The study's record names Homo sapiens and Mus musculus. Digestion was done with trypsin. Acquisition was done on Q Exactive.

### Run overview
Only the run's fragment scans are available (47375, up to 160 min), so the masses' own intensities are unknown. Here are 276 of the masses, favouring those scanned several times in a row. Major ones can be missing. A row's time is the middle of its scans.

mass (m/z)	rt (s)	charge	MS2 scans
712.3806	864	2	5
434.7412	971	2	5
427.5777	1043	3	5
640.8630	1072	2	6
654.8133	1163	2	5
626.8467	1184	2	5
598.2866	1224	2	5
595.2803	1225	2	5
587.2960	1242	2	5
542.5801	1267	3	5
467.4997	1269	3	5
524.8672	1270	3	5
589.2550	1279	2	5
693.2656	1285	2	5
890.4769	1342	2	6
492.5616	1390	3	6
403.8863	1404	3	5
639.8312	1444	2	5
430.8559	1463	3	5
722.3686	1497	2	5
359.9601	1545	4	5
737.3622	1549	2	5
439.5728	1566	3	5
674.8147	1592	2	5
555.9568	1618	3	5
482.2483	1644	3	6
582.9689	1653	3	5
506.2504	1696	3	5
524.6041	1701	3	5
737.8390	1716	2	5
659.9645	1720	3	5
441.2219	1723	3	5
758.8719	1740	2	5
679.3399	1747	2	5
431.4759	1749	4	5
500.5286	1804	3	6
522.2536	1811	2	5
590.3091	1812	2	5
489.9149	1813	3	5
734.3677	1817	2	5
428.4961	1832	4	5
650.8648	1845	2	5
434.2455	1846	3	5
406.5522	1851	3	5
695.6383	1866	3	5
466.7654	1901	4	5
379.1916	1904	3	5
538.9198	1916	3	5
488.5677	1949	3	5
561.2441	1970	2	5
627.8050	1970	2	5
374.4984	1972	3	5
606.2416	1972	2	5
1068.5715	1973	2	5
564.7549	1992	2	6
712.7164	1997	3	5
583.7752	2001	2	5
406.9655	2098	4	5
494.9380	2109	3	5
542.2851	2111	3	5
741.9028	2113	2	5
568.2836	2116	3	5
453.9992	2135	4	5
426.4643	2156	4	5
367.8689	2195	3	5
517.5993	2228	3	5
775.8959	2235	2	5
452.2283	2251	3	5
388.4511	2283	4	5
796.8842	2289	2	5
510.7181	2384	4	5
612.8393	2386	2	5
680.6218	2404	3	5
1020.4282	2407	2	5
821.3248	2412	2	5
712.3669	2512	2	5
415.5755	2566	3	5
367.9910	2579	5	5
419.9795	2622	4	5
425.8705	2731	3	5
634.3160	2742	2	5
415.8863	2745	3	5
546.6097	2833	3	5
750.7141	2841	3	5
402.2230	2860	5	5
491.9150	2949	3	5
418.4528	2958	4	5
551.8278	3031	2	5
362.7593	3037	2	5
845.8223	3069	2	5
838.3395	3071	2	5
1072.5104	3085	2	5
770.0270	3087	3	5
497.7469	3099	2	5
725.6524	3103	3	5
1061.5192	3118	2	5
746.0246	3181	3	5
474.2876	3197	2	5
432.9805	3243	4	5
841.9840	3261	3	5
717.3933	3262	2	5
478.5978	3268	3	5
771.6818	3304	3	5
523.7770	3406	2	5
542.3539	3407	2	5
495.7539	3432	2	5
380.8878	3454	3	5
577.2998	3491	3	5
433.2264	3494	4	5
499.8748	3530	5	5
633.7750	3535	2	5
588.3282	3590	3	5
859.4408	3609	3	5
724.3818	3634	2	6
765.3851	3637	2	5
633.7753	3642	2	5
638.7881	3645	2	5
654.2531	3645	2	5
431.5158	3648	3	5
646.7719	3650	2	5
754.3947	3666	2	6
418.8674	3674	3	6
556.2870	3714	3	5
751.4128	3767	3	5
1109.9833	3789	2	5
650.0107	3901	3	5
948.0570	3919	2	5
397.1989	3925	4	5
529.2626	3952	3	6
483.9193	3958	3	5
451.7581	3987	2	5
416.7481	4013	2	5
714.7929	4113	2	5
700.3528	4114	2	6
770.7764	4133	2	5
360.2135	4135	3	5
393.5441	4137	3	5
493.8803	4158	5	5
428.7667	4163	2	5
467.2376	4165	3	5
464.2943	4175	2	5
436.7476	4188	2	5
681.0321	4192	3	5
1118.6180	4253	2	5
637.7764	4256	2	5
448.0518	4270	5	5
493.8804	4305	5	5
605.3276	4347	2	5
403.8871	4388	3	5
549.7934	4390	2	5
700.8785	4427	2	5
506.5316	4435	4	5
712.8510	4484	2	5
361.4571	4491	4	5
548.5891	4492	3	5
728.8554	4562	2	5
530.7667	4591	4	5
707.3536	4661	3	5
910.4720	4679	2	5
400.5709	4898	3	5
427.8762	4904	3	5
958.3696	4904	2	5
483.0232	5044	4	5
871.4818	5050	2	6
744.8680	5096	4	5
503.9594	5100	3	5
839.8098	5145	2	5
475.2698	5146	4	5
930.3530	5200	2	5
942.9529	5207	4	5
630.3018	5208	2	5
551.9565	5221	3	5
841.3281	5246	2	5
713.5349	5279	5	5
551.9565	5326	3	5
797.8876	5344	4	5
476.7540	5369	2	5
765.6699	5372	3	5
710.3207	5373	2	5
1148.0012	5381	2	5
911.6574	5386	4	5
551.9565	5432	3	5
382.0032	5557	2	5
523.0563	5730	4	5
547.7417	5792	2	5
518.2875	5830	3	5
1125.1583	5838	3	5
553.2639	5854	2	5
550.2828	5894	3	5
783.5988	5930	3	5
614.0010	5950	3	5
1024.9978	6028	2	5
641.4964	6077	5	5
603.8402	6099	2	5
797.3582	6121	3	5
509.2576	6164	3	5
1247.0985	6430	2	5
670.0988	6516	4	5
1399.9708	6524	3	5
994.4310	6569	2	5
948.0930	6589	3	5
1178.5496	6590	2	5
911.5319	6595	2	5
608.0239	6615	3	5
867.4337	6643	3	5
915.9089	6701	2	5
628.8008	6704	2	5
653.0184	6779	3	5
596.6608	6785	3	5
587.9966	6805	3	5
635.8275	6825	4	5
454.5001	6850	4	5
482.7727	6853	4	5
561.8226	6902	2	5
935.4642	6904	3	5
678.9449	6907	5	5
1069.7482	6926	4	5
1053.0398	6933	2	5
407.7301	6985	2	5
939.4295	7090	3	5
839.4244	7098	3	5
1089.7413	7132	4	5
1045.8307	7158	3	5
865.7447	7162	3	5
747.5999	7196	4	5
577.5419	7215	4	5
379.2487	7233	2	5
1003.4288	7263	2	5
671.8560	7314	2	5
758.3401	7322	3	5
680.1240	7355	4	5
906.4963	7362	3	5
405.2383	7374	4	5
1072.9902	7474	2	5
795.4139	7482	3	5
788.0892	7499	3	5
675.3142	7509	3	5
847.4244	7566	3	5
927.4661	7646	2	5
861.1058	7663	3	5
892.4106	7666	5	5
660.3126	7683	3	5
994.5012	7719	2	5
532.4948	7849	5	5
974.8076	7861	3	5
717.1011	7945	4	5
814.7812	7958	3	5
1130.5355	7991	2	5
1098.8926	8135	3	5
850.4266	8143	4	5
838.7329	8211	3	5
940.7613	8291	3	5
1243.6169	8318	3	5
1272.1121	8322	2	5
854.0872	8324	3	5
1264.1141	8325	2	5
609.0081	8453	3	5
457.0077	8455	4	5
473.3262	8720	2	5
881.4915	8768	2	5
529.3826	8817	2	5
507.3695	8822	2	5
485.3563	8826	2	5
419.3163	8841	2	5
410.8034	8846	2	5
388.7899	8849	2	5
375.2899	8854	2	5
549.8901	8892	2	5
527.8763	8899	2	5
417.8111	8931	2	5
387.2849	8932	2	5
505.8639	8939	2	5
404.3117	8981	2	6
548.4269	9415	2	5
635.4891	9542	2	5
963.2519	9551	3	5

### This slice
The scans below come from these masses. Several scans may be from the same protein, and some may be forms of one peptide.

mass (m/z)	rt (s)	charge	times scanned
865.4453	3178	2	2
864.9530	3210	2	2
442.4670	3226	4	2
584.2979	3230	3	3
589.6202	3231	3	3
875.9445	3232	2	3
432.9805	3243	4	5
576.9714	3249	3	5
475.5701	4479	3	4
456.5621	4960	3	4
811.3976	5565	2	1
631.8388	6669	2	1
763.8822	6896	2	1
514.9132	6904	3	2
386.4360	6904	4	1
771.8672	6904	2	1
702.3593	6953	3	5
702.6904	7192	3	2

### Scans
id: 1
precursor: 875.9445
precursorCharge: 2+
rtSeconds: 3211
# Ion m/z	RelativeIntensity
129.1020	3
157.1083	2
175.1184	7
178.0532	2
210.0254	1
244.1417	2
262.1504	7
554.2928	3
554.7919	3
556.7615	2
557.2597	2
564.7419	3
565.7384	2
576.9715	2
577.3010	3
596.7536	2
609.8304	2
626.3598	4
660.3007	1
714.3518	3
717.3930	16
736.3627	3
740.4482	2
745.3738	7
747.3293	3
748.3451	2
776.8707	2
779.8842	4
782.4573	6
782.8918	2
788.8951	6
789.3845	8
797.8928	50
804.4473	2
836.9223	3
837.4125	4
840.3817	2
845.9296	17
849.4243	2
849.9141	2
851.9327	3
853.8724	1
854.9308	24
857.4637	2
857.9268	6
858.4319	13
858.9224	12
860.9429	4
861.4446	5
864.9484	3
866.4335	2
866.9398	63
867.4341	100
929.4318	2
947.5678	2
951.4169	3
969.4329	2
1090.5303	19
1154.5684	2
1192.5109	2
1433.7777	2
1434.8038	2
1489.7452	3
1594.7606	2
Peak labels:
- parent-NH3++, 867.4341
- parent-H2O++, 866.9398
- y1, 175.1184
- b12++, 745.3738
- y2, 262.1504
- b13++, 788.8951
- b6, 782.4573
- b5, 626.3598
- b13-H2O++, 779.8842
- y8-H2O, 951.4169
- b12, 1489.7452
- b12-H2O++, 736.3627
- y1-H2O, 157.1083
- y12++, 748.3451
- y2-H2O, 244.1417
- y8, 969.4329
- y7, 840.3817
Sequences that fit: {"VRQLERENAELESR with a sodium ion in place of a proton (+21.982 Da); the site is not settled": "possible"}

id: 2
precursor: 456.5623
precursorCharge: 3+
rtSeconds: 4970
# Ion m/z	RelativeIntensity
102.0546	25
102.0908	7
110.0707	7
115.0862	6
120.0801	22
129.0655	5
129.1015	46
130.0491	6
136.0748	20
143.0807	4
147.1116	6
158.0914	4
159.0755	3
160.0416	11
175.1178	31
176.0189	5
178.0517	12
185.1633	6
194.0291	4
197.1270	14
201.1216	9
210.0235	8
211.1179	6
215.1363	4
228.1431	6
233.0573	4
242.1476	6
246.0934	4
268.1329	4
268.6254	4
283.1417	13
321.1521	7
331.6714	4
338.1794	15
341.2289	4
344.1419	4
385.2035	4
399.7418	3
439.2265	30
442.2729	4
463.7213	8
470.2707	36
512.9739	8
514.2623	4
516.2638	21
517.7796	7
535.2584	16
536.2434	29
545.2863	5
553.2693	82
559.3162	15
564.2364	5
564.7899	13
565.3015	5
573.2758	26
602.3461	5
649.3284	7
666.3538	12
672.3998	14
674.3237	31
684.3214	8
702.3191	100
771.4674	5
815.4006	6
Peak labels:
- b6, 702.3191
- y4, 553.2693
- b4, 470.2707
- y1, 175.1178
- a6, 674.3237
- y3, 439.2265
- y4-NH3, 536.2434
- b5, 573.2758
- imm(E), 102.0546
- imm(Y), 136.0748
- y4-H2O, 535.2584
- y2, 338.1794
- y5, 666.3538
- y2-NH3, 321.1521
- y5-NH3, 649.3284
- b2-NH3, 211.1179
- b2, 228.1431
- b7, 815.4006
- a5, 545.2863
- y1-NH3, 158.0914
- EC internal, 233.0573
- y4-NH3++, 268.6254
- b3, 341.2289
- y4-H2O++, 268.1329
- a4, 442.2729
Sequences that fit: {"ARLECEINTYR": "confident"}
Protein: Keratin, type I cuticular Ha1 (KRT31, Q15323, Homo sapiens) (or a close relative), a common contaminant

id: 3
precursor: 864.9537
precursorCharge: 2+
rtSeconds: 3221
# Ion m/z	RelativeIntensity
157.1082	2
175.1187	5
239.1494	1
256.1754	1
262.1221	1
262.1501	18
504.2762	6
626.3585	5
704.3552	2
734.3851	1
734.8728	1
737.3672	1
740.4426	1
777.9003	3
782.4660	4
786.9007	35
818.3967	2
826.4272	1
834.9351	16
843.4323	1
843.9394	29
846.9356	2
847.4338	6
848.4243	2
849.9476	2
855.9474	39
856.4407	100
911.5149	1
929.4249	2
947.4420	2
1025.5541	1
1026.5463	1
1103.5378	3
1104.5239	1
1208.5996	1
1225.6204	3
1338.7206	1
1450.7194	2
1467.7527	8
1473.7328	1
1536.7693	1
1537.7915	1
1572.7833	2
Peak labels:
- parent-NH3++, 856.4407
- parent-H2O++, 855.9474
- y2, 262.1501
- b12, 1467.7527
- y4, 504.2762
- b5, 626.3585
- y1, 175.1187
- b6, 782.4660
- b13++, 777.9003
- b10, 1225.6204
- y9, 1103.5378
- y8-H2O, 929.4249
- y7, 818.3967
- y8, 947.4420
- y6, 704.3552
- b12-NH3, 1450.7194
- y1-H2O, 157.1082
- b2-NH3, 239.1494
- b13-H2O, 1536.7693
- y12++, 737.3672
- b2, 256.1754
- b11, 1338.7206
- b10-NH3, 1208.5996
- b12++, 734.3851
- b7, 911.5149
- y12, 1473.7328
- b8, 1025.5541
Sequences that fit: {"VRQLERENAELESR": "confident"}

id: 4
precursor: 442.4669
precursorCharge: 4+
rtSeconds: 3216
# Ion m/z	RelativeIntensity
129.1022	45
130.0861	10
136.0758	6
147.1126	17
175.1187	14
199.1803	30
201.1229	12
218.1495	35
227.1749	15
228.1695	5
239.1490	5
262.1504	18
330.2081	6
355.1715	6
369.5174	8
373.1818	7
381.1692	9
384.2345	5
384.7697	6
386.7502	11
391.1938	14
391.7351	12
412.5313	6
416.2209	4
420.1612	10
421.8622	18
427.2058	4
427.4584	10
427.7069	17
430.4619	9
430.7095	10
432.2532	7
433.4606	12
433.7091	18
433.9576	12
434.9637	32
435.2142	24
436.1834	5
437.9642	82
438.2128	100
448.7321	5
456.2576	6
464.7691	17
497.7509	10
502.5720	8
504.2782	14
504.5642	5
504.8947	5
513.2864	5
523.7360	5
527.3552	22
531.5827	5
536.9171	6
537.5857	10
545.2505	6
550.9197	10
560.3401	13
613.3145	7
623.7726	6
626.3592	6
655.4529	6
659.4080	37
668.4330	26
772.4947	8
Relative to scan 3, this peptide measures about 37.95 Da heavier. The peaks in common include scan 3's b5, y1, y2 and y4.
Peak labels:
- parent-NH3++++, 438.2128
- parent-H2O++++, 437.9642
- y2, 262.1504
- b10+++, 421.8622
- y3, 391.1938
- y4, 504.2782
- y1, 175.1187
- b6++, 391.7351
- y7-NH3++, 420.1612
- y9+++, 381.1692
- b12+++, 502.5720
- y3-H2O, 373.1818
- b7++, 456.2576
- b10-NH3++, 623.7726
- b5, 626.3592
- b2-NH3, 239.1490
- y12+++ iso1, 504.8947
- b13+++, 531.5827
- b3, 384.2345
- y12+++, 504.5642
Sequences that fit: {"VRQLERENAELESR with a calcium ion in place of two protons (+37.947 Da) (unlocalised)": "probable"}

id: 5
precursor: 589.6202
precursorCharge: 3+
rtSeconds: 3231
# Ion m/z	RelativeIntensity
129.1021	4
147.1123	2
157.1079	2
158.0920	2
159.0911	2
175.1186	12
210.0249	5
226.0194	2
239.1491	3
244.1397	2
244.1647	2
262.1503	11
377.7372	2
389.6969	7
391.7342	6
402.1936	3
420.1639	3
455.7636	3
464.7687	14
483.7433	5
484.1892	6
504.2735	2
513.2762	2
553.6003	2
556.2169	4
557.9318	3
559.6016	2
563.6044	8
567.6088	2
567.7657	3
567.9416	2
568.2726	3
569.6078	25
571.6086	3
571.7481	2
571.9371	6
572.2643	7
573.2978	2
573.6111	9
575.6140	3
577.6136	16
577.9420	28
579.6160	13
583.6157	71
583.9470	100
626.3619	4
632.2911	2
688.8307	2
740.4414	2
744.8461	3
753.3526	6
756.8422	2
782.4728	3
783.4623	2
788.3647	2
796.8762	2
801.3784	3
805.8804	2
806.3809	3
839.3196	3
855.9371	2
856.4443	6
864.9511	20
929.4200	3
Same neutral mass as scan 4, in a different charge state and at about the same time. A modification may sit on another residue here, which would move the fragments between the two sites. Shared peaks include scan 4's b5, b6++, y1, y2 and y4.
Peak labels:
- parent-NH3+++, 583.9470
- parent-H2O+++, 583.6157
- y1, 175.1186
- y2, 262.1503
- y8-H2O++, 484.1892
- b12++, 753.3526
- b6++, 391.7342
- b5, 626.3619
- b9++ iso1, 568.2726
- b6, 782.4728
- y7-NH3, 801.3784
- b9++, 567.7657
- b2-NH3, 239.1491
- b12-NH3++, 744.8461
- b10++, 632.2911
- y4, 504.2735
- b11++, 688.8307
- b13-NH3++, 788.3647
- y1-H2O, 157.1079
- y2-H2O, 244.1397
- y1-NH3, 158.0920
- b13++, 796.8762
Sequences that fit: {"VRQLERENAELESR and a calcium ion in place of two protons (+37.947 Da), position not fixed by the fragments": "probable"}

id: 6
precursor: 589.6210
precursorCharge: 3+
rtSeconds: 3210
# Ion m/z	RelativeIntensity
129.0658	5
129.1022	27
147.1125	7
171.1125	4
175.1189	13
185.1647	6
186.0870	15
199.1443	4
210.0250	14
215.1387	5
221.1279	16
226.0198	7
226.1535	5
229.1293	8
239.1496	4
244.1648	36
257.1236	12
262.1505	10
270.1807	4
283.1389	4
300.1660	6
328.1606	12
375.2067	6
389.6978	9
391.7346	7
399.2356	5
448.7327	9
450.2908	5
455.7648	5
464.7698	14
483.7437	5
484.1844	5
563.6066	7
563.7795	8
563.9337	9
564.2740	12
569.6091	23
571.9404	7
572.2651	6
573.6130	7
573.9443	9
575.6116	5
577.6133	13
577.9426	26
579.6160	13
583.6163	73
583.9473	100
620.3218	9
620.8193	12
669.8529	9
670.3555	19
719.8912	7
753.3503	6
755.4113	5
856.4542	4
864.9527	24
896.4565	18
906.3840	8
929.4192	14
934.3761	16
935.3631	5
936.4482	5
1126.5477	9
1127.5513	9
Peak labels:
- parent-NH3+++, 583.9473
- parent-H2O+++, 583.6163
- y1, 175.1189
- y2, 262.1505
- b6++, 391.7346
- b12++, 753.3503
- y8-H2O++, 484.1844
- LER internal, 399.2356
- b2-NH3, 239.1496
Sequences that fit: {"VRQLERENAELESR with a calcium ion in place of two protons (+37.947 Da) (unlocalised)": "unlikely"}

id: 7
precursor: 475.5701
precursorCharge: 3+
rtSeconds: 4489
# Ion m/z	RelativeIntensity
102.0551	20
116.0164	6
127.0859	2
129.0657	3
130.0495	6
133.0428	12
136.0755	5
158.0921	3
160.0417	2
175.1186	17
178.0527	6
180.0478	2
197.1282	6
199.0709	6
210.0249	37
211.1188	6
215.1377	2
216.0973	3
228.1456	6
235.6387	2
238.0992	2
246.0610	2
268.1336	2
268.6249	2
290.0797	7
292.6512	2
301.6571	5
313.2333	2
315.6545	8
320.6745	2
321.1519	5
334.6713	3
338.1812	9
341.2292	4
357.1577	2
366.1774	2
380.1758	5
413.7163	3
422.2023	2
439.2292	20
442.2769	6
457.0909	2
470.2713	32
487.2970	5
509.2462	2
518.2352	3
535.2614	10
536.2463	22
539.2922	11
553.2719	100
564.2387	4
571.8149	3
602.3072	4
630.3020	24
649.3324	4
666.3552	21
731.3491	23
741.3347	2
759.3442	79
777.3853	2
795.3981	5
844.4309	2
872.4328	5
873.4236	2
Compared with scan 2, this peptide measures about 57.02 Da heavier. The peaks in common include that scan's b2, b3, b4, y1, y2, y3, y4 and y5. Moved by the same mass: that scan's b5 to 630.3020, b6 to 759.3442, b7 to 872.4328.
Peak labels:
- y4, 553.2719
- b6, 759.3442
- b4, 470.2713
- b5, 630.3020
- a6, 731.3491
- y4-NH3, 536.2463
- y5, 666.3552
- imm(E), 102.0551
- y3, 439.2292
- y1, 175.1186
- imm(C(cam)), 133.0428
- y4-H2O, 535.2614
- y2, 338.1812
- b5++, 315.6545
- EC[Carbamidomethyl] internal, 290.0797
- b2, 228.1456
- b2-NH3, 211.1188
- a4, 442.2769
- imm(Y), 136.0755
- b6++, 380.1758
- y6, 795.3981
- y2-NH3, 321.1519
- b7, 872.4328
- y5-NH3, 649.3324
- a5, 602.3072
- b3, 341.2292
- NT internal, 216.0973
- y1-NH3, 158.0921
- y6-H2O, 777.3853
- y4-NH3++, 268.6249
- a7, 844.4309
- y4-H2O++, 268.1336
- b4++, 235.6387
- b6-H2O, 741.3347
- a3, 313.2333
- y3-NH3, 422.2023
Sequences that fit: {"ARLEC[Carbamidomethyl]EINTYR": "confident"}
Protein: Keratin, type I cuticular Ha1 (KRT31, Q15323, Homo sapiens) (or a close relative), a common contaminant

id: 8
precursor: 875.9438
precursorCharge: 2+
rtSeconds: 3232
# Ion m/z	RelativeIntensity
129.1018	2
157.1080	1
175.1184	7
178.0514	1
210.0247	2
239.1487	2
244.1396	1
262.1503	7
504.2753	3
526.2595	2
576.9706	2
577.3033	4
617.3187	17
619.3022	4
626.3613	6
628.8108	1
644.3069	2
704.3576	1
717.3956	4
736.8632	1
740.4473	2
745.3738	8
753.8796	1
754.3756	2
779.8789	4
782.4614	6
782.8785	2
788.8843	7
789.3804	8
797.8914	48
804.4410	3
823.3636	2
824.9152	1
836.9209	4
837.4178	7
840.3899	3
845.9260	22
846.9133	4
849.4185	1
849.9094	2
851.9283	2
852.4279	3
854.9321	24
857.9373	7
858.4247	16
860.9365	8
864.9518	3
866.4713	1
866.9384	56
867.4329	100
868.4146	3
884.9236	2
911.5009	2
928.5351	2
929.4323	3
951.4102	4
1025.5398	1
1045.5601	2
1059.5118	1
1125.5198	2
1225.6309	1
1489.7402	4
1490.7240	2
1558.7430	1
Compared with scan 3, this peptide measures about 21.98 Da heavier. Shared peaks include that scan's b5, b6, b7, b8, b10, y1 and y2. Shifted by that mass, divided by the ion's charge: that scan's b12 to 1489.7402, b12++ to 745.3738, b13++ to 788.8843, y4 to 526.2595, y7 to 840.3899.
Peak labels:
- parent-NH3++, 867.4329
- parent-H2O++, 866.9384
- b13++ iso1, 789.3804
- b12++, 745.3738
- y2, 262.1503
- b13++, 788.8843
- y1, 175.1184
- b6, 782.4614
- b5, 626.3613
- y8-H2O, 951.4102
- b13-H2O++, 779.8789
- b12, 1489.7402
- b8-H2O++, 504.2753
- y7, 840.3899
- y9, 1125.5198
- y7-NH3, 823.3636
- b7, 911.5009
- y4, 526.2595
- b2-NH3, 239.1487
- b13-H2O, 1558.7430
- y2-H2O, 244.1396
- b8, 1025.5398
- y1-H2O, 157.1080
- b12-NH3++, 736.8632
- b10, 1225.6309
Sequences that fit: {"VRQLERENAELESR + a sodium ion in place of a proton (+21.982 Da) (site open)": "probable"}

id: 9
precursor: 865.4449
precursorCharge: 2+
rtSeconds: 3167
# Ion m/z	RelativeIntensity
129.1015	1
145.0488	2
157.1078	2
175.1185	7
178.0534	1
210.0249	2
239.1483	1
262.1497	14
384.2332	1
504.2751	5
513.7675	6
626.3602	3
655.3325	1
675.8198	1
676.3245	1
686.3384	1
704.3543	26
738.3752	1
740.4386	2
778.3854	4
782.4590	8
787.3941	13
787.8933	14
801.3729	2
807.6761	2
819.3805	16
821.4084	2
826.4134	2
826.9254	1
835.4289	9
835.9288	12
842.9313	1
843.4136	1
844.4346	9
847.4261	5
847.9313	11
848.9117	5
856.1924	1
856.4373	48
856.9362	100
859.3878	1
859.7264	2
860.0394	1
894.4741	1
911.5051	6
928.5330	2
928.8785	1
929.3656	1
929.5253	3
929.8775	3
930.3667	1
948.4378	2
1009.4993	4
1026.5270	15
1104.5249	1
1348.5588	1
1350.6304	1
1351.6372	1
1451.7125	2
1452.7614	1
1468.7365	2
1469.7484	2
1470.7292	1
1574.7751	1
Relative to scan 3, the neutral mass is about 0.98 Da heavier. Shared peaks include that scan's b5, b6, b7, y1, y2, y4 and y6. Shifted by that mass, divided by the ion's charge: that scan's b8 to 1026.5270, b12 to 1468.7365, b13++ to 778.3854, y7 to 819.3805, y9 to 1104.5249.
Peak labels:
- parent-H2O++, 856.4373
- y6, 704.3543
- y7, 819.3805
- b8, 1026.5270
- y2, 262.1497
- b6, 782.4590
- y1, 175.1185
- b7, 911.5051
- b8++, 513.7675
- y4, 504.2751
- b8-NH3, 1009.4993
- b13++, 778.3854
- b5, 626.3602
- b12 iso1, 1469.7484
- y7-H2O, 801.3729
- b12, 1468.7365
- y1-H2O, 157.1078
- b12-NH3, 1451.7125
- b7-NH3, 894.4741
- b2-NH3, 239.1483
- y6-H2O, 686.3384
- y9, 1104.5249
- b3, 384.2332
Sequences that fit: {"VRQLEREN[Deamidated]AELESR": "confident"}

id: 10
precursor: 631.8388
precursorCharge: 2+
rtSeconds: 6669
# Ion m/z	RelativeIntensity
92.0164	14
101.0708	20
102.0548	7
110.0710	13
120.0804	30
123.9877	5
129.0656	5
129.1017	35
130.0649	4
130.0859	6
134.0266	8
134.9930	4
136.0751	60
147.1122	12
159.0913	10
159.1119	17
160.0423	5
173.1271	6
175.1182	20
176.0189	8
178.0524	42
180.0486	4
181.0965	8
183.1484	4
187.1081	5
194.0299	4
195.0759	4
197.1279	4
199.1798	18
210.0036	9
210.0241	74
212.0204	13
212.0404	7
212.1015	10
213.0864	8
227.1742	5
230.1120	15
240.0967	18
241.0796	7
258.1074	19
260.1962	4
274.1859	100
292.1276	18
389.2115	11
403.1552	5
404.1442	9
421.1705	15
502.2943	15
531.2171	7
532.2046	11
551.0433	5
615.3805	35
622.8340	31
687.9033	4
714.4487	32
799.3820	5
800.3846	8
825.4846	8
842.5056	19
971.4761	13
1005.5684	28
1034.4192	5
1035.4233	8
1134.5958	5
Peak labels:
- y2, 274.1859
- imm(Y), 136.0751
- y5, 615.3805
- y6, 714.4487
- parent-H2O++, 622.8340
- y8, 1005.5684
- y1, 175.1182
- a1, 101.0708
- b2, 258.1074
- y7, 842.5056
- YQ internal, 292.1276
- LL-CO internal, 199.1798
- b2-H2O, 240.0967
- a2, 230.1120
- y4, 502.2943
- b3, 421.1705
- b8-H2O, 971.4761
- y3, 389.2115
- b4-NH3, 532.2046
- b3-NH3, 404.1442
- y7-NH3, 825.4846
- imm(E), 102.0548
- b4-H2O, 531.2171
- b2-NH3, 241.0796
- LL internal, 227.1742
- b3-H2O, 403.1552
Sequences that fit: {"QEYQVLLDVR": "confident"}
Protein: Keratin, type I cuticular Ha1 (KRT31, Q15323, Homo sapiens) (or a close relative), a common contaminant

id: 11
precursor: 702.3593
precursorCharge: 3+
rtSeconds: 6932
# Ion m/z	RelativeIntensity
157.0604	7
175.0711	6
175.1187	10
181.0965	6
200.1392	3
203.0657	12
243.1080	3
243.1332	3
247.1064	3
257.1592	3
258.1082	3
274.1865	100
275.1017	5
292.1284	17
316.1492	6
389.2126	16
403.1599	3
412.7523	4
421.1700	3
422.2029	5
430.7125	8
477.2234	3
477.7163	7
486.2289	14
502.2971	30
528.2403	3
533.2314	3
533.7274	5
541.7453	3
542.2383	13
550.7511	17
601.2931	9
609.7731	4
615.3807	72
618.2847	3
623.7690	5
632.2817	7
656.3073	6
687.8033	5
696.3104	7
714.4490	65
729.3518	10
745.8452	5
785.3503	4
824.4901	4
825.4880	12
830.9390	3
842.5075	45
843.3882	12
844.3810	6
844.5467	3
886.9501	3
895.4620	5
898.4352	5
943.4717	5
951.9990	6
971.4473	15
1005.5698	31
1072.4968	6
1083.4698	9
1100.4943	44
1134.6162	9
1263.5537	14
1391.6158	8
Compared with scan 10, the neutral mass is about 842.39 Da heavier. The peaks in common include that scan's y1, y2, y3, y4, y5, y6, y7 and y8. Moved by the same mass: scan 10's b2 to 1100.4943 (b9 here), b3 to 1263.5537 (b10 here).
Peak labels:
- y2, 274.1865
- y5, 615.3807
- y6, 714.4490
- y7, 842.5075
- b9, 1100.4943
- y8, 1005.5698
- y4, 502.2971
- b9++, 550.7511
- YQ internal, 292.1284
- y3, 389.2126
- b8, 971.4473
- b10, 1263.5537
- b8++, 486.2289
- b9-NH3++, 542.2383
- b7, 843.3882
- y7-NH3, 825.4880
- b2, 203.0657
- y1, 175.1187
- b6, 729.3518
- y9, 1134.6162
- b5, 601.2931
- b9-NH3, 1083.4698
- b11, 1391.6158
- b11++, 696.3104
- b8-NH3++, 477.7163
- b10++, 632.2817
- a9, 1072.4968
- a2, 175.0711
- b3, 316.1492
- y15++, 951.9990
- y14++, 895.4620
- b12++, 745.8452
- b10-NH3++, 623.7690
- b7++, 422.2029
- b11-NH3++, 687.8033
- y7-H2O++, 412.7523
- y7-H2O, 824.4901
- QEY-H2O internal, 403.1599
- y2-NH3, 257.1592
- QN internal, 243.1080
- b9-H2O++, 541.7453
- QEY internal, 421.1700
- y13++, 830.9390
- y14-NH3++, 886.9501
- b8-H2O++, 477.2234
- LE internal, 243.1332
- QE internal, 258.1082
Sequences that fit: {"SDLERQNQEYQVLLDVR": "confident"}
Protein: Keratin, type I cuticular Ha1 (KRT31, Q15323, Homo sapiens) (or a close relative), a common contaminant

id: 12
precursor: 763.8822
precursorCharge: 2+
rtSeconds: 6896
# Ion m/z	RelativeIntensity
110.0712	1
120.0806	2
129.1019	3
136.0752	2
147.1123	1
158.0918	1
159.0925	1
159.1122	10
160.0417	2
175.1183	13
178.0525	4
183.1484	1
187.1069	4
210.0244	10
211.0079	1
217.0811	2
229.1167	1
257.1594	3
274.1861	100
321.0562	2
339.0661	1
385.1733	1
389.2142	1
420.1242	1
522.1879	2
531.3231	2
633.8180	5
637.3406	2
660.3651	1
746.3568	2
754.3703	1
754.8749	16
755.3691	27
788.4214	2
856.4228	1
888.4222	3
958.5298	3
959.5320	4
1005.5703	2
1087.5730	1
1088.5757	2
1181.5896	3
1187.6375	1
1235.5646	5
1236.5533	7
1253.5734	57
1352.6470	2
Peak labels: no assignments
Sequences that fit: no reliable match

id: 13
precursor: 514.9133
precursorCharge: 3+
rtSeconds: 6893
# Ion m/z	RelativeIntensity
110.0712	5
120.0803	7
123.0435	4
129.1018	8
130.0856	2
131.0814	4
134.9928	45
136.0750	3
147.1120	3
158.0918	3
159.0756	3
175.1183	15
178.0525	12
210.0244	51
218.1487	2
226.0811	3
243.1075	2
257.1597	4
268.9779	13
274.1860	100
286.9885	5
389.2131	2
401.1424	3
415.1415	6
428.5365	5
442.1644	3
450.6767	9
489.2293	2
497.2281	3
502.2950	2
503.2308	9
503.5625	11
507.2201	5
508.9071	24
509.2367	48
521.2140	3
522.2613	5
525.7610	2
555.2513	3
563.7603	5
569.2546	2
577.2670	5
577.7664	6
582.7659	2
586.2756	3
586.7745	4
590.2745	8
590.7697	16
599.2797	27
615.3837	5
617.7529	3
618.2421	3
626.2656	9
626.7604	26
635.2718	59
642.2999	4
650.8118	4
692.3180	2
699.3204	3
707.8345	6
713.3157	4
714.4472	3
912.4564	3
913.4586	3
Relative to scan 10, the neutral mass is about 280.06 Da heavier. Shared peaks include that scan's y1, y2, y3, y4, y5 and y6.
Peak labels:
- y2, 274.1860
- parent-NH3+++, 509.2367
- parent-H2O+++, 508.9071
- y1, 175.1183
- y11++, 707.8345
- y5, 615.3837
- y2-NH3, 257.1597
- y10-NH3++, 642.2999
- y10++, 650.8118
- y1-NH3, 158.0918
- y11-NH3++, 699.3204
- y6, 714.4472
- imm(Y), 136.0750
- b2-NH3, 226.0811
- y4, 502.2950
- y3, 389.2131
- b2, 243.1075
Sequences that fit: {"QNQEYQVLLDVR with a calcium ion in place of two protons (+37.947 Da) (unlocalised)": "probable"}
Protein: Keratin, type I cuticular Ha1 (KRT31, Q15323, Homo sapiens) (or a close relative), a common contaminant

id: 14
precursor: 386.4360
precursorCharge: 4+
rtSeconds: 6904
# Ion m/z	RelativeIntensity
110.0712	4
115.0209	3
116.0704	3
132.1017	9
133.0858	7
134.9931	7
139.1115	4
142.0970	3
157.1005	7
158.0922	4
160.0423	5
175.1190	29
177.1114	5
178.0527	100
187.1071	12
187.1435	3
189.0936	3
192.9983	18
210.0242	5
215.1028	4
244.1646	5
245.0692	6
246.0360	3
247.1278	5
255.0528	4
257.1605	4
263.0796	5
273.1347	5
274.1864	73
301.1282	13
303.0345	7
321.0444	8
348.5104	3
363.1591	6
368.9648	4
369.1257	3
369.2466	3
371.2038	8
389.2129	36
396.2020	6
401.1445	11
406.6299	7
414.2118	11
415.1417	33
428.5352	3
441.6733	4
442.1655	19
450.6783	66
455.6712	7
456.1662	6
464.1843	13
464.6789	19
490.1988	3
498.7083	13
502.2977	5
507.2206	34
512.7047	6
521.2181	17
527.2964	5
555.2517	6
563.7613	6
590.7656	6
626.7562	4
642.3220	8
Peak labels:
- y2, 274.1864
- y3, 389.2129
- y1, 175.1190
- y3-H2O, 371.2038
- y4, 502.2977
- y1-NH3, 158.0922
- y2-NH3, 257.1605
Sequences that fit: {"QNQEYQVLLDVR with a calcium ion in place of two protons (+37.947 Da) (unlocalised)": "possible"}
Protein: Keratin, type I cuticular Ha1 (KRT31, Q15323, Homo sapiens) (or a close relative), a common contaminant, if the peptide is right

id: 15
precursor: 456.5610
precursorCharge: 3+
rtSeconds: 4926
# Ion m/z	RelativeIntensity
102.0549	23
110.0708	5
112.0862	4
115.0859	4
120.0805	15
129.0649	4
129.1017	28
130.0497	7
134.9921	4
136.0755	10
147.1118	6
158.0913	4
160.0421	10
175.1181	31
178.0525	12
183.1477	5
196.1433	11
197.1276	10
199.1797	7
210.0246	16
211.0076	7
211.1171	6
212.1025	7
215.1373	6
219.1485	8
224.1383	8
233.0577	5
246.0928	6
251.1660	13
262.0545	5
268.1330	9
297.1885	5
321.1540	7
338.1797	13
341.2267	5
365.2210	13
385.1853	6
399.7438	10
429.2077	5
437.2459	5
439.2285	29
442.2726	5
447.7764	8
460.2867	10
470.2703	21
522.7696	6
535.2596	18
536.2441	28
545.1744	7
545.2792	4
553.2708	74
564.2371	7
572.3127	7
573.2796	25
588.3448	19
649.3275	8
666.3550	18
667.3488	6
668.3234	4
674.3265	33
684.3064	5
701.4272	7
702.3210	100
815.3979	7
The same precursor as scan 2. The peaks in common include scan 2's b5, b6, b7, y1, y2, y3, y4 and y5.
Peak labels:
- b6, 702.3210
- y4, 553.2708
- a6, 674.3265
- y1, 175.1181
- y3, 439.2285
- y4-NH3, 536.2441
- b5, 573.2796
- imm(E), 102.0549
- b4, 470.2703
- y5, 666.3550
- y4-H2O, 535.2596
- y2, 338.1797
- imm(Y), 136.0755
- y4-H2O++, 268.1330
- y5-NH3, 649.3275
- y2-NH3, 321.1540
- b7, 815.3979
- b2-NH3, 211.1171
- EC internal, 233.0577
- b6-H2O, 684.3064
- a4, 442.2726
- b3, 341.2267
- y1-NH3, 158.0913
- imm(R-NH3), 112.0862
Sequences that fit: {"ARLECEINTYR": "confident"}
Protein: Keratin, type I cuticular Ha1 (KRT31, Q15323, Homo sapiens) (or a close relative), a common contaminant

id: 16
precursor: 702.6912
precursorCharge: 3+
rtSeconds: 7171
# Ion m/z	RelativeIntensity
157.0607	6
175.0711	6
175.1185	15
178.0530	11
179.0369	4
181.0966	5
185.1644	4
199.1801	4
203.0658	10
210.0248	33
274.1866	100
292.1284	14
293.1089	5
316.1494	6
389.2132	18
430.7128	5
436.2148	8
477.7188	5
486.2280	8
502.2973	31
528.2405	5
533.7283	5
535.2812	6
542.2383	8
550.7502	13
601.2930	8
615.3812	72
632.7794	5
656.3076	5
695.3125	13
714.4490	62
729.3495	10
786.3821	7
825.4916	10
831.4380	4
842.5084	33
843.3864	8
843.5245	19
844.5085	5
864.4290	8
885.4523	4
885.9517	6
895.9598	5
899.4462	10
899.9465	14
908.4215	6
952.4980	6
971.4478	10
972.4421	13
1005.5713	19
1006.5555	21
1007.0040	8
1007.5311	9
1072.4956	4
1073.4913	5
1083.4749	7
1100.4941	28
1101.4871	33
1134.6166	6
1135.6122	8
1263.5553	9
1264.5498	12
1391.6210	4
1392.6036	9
Peak labels:
- y2, 274.1866
- y5, 615.3812
- y6, 714.4490
- y7, 842.5084
- y4, 502.2973
- b9, 1100.4941
- y8, 1005.5713
- y3, 389.2132
- y1, 175.1185
- YQ internal, 292.1284
- b9++, 550.7502
- b10 iso1, 1264.5498
- b8, 971.4478
- b2, 203.0658
- b6, 729.3495
- b10, 1263.5553
- b8++, 486.2280
- b5, 601.2930
- b9-NH3++, 542.2383
- b7, 843.3864
- y9 iso1, 1135.6122
- b9-NH3, 1083.4749
- y9, 1134.6166
- b3, 316.1494
- a2, 175.0711
- a9 iso1, 1073.4913
- b8-NH3++, 477.7188
- b11, 1391.6210
- a9, 1072.4956
Sequences that fit: {"SDLERQNQEYQVLLDVR via the M+1 peak": "likely"}
Protein: Keratin, type I cuticular Ha1 (KRT31, Q15323, Homo sapiens) (or a close relative), a common contaminant, if the peptide is right

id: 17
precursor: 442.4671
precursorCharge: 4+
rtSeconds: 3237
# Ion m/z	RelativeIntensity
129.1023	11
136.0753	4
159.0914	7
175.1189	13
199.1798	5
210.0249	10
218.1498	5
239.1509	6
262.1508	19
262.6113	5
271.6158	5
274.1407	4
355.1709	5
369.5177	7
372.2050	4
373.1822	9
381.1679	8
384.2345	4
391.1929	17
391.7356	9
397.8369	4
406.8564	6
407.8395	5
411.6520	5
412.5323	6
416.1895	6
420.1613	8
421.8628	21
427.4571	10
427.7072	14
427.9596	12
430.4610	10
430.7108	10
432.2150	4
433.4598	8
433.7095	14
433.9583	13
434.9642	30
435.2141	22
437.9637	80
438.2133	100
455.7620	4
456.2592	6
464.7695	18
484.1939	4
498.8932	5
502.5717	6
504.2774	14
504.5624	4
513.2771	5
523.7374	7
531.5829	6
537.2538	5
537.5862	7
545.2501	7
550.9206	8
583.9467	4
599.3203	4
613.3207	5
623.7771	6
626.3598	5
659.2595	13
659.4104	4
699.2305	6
Same neutral mass as scan 5, in a different charge state and at about the same time. A modification may sit on another residue here, which would move the fragments between the two sites. The peaks in common include scan 5's b5, b6++, y1, y2 and y4.
Peak labels:
- parent-NH3++++, 438.2133
- parent-H2O++++, 437.9637
- b10+++, 421.8628
- y2, 262.1508
- y3, 391.1929
- y4, 504.2774
- y1, 175.1189
- y3-H2O, 373.1822
- b6++, 391.7356
- y9+++, 381.1679
- y7-NH3++, 420.1613
- b12+++, 502.5717
- b13+++, 531.5829
- b10-NH3++, 623.7771
- b2-NH3, 239.1509
- b7++, 456.2592
- b8++, 513.2771
- b5, 626.3598
- y12+++, 504.5624
- y8-H2O++, 484.1939
- b3, 384.2345
Sequences that fit: {"VRQLERENAELESR plus a calcium ion in place of two protons (+37.947 Da), site not determined": "probable"}

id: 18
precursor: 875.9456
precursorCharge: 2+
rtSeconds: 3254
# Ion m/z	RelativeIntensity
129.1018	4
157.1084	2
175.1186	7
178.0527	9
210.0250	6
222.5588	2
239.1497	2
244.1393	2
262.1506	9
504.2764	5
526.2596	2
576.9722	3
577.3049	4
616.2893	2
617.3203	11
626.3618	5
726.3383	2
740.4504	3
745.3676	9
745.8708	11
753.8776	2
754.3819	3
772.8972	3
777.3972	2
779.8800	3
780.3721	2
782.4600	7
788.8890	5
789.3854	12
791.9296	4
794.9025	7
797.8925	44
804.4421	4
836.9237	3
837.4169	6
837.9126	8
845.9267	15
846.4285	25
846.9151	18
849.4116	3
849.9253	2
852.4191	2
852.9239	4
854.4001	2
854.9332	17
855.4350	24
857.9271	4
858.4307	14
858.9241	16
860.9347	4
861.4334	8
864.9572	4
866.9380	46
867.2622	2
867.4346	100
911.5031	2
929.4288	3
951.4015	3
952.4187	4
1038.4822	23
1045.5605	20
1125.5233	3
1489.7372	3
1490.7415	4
Same precursor as scan 8 and at about the same time. A modification may sit on another residue here, which would move the fragments between the two sites. The peaks in common include that scan's b6, b7, b12, b12++, b13++, y1, y2 and y9.
Peak labels:
- parent-NH3++, 867.4346
- parent-H2O++, 866.9380
- b12++ iso1, 745.8708
- y2, 262.1506
- b12++, 745.3676
- y1, 175.1186
- b6, 782.4600
- y4, 504.2764
- b13++, 788.8890
- b5, 626.3618
- b12 iso1, 1490.7415
- y9, 1125.5233
- b12, 1489.7372
- b13-H2O++, 779.8800
- y1-H2O, 157.1084
- y6, 726.3383
- b13-NH3++, 780.3721
- b2-NH3, 239.1497
- y2-H2O, 244.1393
- b7, 911.5031
Sequences that fit: {"VRQLERENAELESR plus a sodium ion in place of a proton (+21.982 Da), site not determined": "likely"}

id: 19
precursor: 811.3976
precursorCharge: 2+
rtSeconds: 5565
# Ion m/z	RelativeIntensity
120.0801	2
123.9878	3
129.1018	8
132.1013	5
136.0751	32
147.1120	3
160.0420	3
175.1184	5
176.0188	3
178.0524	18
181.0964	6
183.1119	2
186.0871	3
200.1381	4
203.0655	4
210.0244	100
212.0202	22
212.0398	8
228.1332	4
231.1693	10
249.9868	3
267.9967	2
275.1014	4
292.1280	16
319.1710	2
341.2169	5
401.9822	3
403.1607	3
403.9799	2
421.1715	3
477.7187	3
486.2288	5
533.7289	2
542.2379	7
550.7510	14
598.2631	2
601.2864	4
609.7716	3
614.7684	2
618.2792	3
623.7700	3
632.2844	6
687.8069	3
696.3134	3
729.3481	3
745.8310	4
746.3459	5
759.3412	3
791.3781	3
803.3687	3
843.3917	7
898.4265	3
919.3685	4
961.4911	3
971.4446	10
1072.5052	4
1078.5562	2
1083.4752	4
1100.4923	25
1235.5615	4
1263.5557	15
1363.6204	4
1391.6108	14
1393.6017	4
Compared with scan 11, this peptide measures about 483.28 Da lighter. Shared peaks include scan 11's b8, b8++, b9, b9++, b10, b10++, b11 and b11++. Moved by the same mass: scan 11's y5 to 132.1013 (y1 here), y6 to 231.1693 (y2 here).
Peak labels:
- imm(Y), 136.0751
- b9, 1100.4923
- b10, 1263.5557
- b9++, 550.7510
- b11, 1391.6108
- b8, 971.4446
- y2, 231.1693
- b9-NH3++, 542.2379
- b7, 843.3917
- b10++, 632.2844
- b8++, 486.2288
- y1, 132.1013
- y3-H2O, 341.2169
- a11, 1363.6204
- b5, 601.2864
- b9-NH3, 1083.4752
- b2, 203.0655
- a10, 1235.5615
- b10-NH3++, 623.7700
- QEY internal, 421.1715
- QEY-H2O internal, 403.1607
- b8-NH3++, 477.7187
- b6, 729.3481
- b11++, 696.3134
Sequences that fit: {"SDLERQNQEYQVL": "confident"}
Protein: Keratin, type I cuticular Ha1 (KRT31, Q15323, Homo sapiens) (or a close relative), a common contaminant

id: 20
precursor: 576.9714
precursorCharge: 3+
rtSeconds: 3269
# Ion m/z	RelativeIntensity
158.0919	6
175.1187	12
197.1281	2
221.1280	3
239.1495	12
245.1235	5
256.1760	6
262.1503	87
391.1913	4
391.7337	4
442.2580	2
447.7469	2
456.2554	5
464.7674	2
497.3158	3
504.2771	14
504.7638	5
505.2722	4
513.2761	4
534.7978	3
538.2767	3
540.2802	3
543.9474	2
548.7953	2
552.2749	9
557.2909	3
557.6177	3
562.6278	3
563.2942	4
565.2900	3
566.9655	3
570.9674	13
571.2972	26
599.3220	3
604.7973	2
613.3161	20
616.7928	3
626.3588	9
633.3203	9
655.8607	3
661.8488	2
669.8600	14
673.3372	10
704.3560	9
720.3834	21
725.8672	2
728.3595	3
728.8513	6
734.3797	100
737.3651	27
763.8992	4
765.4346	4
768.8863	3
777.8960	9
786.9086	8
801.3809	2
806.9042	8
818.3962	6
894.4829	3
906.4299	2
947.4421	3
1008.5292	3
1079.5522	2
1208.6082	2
The same neutral mass as scan 3, at another charge. Shared peaks include scan 3's b13++, y1, y2, y4, y6, y7, y8 and y12++.
Peak labels:
- b12++, 734.3797
- y2, 262.1503
- y12++, 737.3651
- parent-NH3+++, 571.2972
- b10++, 613.3161
- b11++, 669.8600
- y4, 504.2771
- parent-H2O+++, 570.9674
- y1, 175.1187
- b2-NH3, 239.1495
- y11++, 673.3372
- y5, 633.3203
- y9++, 552.2749
- b13++, 777.8960
- b5, 626.3588
- y6, 704.3560
- y13-NH3++, 806.9042
- b2, 256.1760
- y1-NH3, 158.0919
- y7, 818.3962
- y12-NH3++, 728.8513
- y2-NH3, 245.1235
- b7++, 456.2554
- b8-NH3++, 504.7638
- b8++, 513.2761
- y3, 391.1913
- b6++, 391.7337
- b6-NH3, 765.4346
- b7-NH3, 894.4829
- b13-H2O++, 768.8863
- b4, 497.3158
- y8, 947.4421
- y12-H2O++, 728.3595
- b9-NH3++, 540.2802
- y10++, 616.7928
- b12-NH3++, 725.8672
- b9++, 548.7953
- b7-NH3++, 447.7469
- b10-NH3, 1208.6082
- y13+++, 543.9474
- b10-NH3++, 604.7973
- b9-NH3, 1079.5522
Sequences that fit: {"VRQLERENAELESR": "confident"}

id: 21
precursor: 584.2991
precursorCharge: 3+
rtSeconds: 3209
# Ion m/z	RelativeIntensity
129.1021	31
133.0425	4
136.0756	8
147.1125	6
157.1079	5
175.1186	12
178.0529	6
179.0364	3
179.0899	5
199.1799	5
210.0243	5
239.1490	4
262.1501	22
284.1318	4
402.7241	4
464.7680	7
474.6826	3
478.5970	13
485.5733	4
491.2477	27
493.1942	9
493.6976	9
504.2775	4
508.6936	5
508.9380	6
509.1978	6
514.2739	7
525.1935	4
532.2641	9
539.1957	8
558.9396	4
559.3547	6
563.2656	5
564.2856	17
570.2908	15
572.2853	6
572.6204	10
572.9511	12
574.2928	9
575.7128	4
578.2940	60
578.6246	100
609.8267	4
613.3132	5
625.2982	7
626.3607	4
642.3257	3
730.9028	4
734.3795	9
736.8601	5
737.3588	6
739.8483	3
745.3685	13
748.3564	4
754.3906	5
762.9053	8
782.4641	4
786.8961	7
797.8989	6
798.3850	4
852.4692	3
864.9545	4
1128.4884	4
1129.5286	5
Peak labels:
- parent-NH3+++, 578.6246
- parent-H2O+++, 578.2940
- y2, 262.1501
- b12++, 745.3685
- y1, 175.1186
- b12-NH3++ iso1, 737.3588
- b12-NH3++, 736.8601
- y9++, 563.2656
- y1-H2O, 157.1079
- b10++, 613.3132
- y12++, 748.3564
- b5, 626.3607
- b6, 782.4641
- b2-NH3, 239.1490
- y12-NH3++, 739.8483
Sequences that fit: {"VRQLERENAELESR with a sodium ion in place of a proton (+21.982 Da) (unlocalised)": "possible"}

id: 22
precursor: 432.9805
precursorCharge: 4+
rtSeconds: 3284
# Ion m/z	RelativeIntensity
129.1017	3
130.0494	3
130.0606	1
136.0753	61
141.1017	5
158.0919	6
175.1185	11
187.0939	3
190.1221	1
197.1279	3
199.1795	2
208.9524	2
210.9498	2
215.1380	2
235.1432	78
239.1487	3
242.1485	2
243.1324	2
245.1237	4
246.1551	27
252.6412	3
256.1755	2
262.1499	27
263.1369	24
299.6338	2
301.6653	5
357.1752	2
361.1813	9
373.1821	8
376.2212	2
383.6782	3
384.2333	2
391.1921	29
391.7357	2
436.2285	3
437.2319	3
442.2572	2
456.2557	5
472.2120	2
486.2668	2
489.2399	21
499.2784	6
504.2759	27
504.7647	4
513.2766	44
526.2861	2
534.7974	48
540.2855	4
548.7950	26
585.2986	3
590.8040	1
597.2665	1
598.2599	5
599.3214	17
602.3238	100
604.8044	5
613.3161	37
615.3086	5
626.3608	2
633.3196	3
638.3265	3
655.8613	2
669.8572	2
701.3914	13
Same neutral mass as scan 3, in a different charge state. Recurring here: that scan's b2, b5, y1, y2 and y4.
Peak labels:
- b8++, 513.2766
- b10++, 613.3161
- y3, 391.1921
- y4, 504.2759
- y2, 262.1499
- b9++, 548.7950
- y1, 175.1185
- y3-H2O, 373.1821
- y1-NH3, 158.0919
- y5-H2O, 615.3086
- b7++, 456.2557
- b10-NH3++, 604.8044
- b9-NH3++, 540.2855
- b8-NH3++, 504.7647
- y2-NH3, 245.1237
- y4++, 252.6412
- y5, 633.3196
- y3-H2O++, 187.0939
- b2-NH3, 239.1487
- b11++, 669.8572
- y4-H2O, 486.2668
- b3, 384.2333
- b2, 256.1755
- b5, 626.3608
- b6++, 391.7357
Sequences that fit: {"VRQLERENAELESR": "confident"}

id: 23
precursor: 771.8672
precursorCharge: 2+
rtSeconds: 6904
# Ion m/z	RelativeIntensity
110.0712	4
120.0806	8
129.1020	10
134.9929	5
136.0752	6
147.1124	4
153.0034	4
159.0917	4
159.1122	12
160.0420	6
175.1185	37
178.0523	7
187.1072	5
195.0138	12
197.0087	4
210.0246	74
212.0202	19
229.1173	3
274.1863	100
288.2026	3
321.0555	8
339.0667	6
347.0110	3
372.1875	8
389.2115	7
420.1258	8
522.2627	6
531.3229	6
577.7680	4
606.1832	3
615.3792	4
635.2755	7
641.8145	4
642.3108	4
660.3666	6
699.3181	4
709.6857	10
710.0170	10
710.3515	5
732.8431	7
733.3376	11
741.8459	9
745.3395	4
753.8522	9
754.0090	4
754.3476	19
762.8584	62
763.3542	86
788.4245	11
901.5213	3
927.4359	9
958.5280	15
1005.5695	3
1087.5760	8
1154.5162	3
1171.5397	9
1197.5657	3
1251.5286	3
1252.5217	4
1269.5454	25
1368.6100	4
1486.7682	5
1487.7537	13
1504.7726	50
Peak labels: no assignments
Sequences that fit: no peptide assigned

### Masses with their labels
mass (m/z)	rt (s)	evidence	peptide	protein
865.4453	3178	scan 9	VRQLEREN[Deamidated]AELESR	-
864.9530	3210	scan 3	VRQLERENAELESR	-
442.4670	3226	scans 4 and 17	VRQLERENAELESR + a calcium ion in place of two protons (+37.947 Da) (site open)	-
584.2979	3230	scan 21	VRQLERENAELESR and a sodium ion in place of a proton (+21.982 Da), position not fixed by the fragments (only a guess)	-
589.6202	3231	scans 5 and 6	VRQLERENAELESR + a calcium ion in place of two protons (+37.947 Da) (site open)	-
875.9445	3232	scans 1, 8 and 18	VRQLERENAELESR and a sodium ion in place of a proton (+21.982 Da), position not fixed by the fragments	-
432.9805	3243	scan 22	VRQLERENAELESR	-
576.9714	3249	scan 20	VRQLERENAELESR	-
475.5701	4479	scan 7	ARLEC[Carbamidomethyl]EINTYR	KRT31 of Homo sapiens (or a close relative), a contaminant
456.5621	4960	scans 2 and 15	ARLECEINTYR	KRT31 of Homo sapiens (or a close relative), a contaminant
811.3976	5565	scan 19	SDLERQNQEYQVL	KRT31 of Homo sapiens (or a close relative), a contaminant
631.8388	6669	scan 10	QEYQVLLDVR	KRT31 of Homo sapiens (or a close relative), a contaminant
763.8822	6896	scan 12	no label	-
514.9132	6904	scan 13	QNQEYQVLLDVR with a calcium ion in place of two protons (+37.947 Da) (unlocalised)	KRT31 of Homo sapiens (or a close relative), a contaminant
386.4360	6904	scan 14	QNQEYQVLLDVR plus a calcium ion in place of two protons (+37.947 Da), site not determined (only a guess)	KRT31 of Homo sapiens (or a close relative), a contaminant, if the peptide is right
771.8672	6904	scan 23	no label	-
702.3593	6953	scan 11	SDLERQNQEYQVLLDVR	KRT31 of Homo sapiens (or a close relative), a contaminant
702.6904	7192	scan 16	SDLERQNQEYQVLLDVR via the M+1 peak (uncertain)	KRT31 of Homo sapiens (or a close relative), a contaminant, if the peptide is right

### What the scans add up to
- Scans 2, 7, 10, 11, 13, 15 and 19: 5 peptides of Keratin, type I cuticular Ha1 (KRT31, Q15323, Homo sapiens), a common contaminant. These scans cover residues 330-357 of its 416 residues. Each could also come from a close relative. Scans 14 and 16 may belong here too.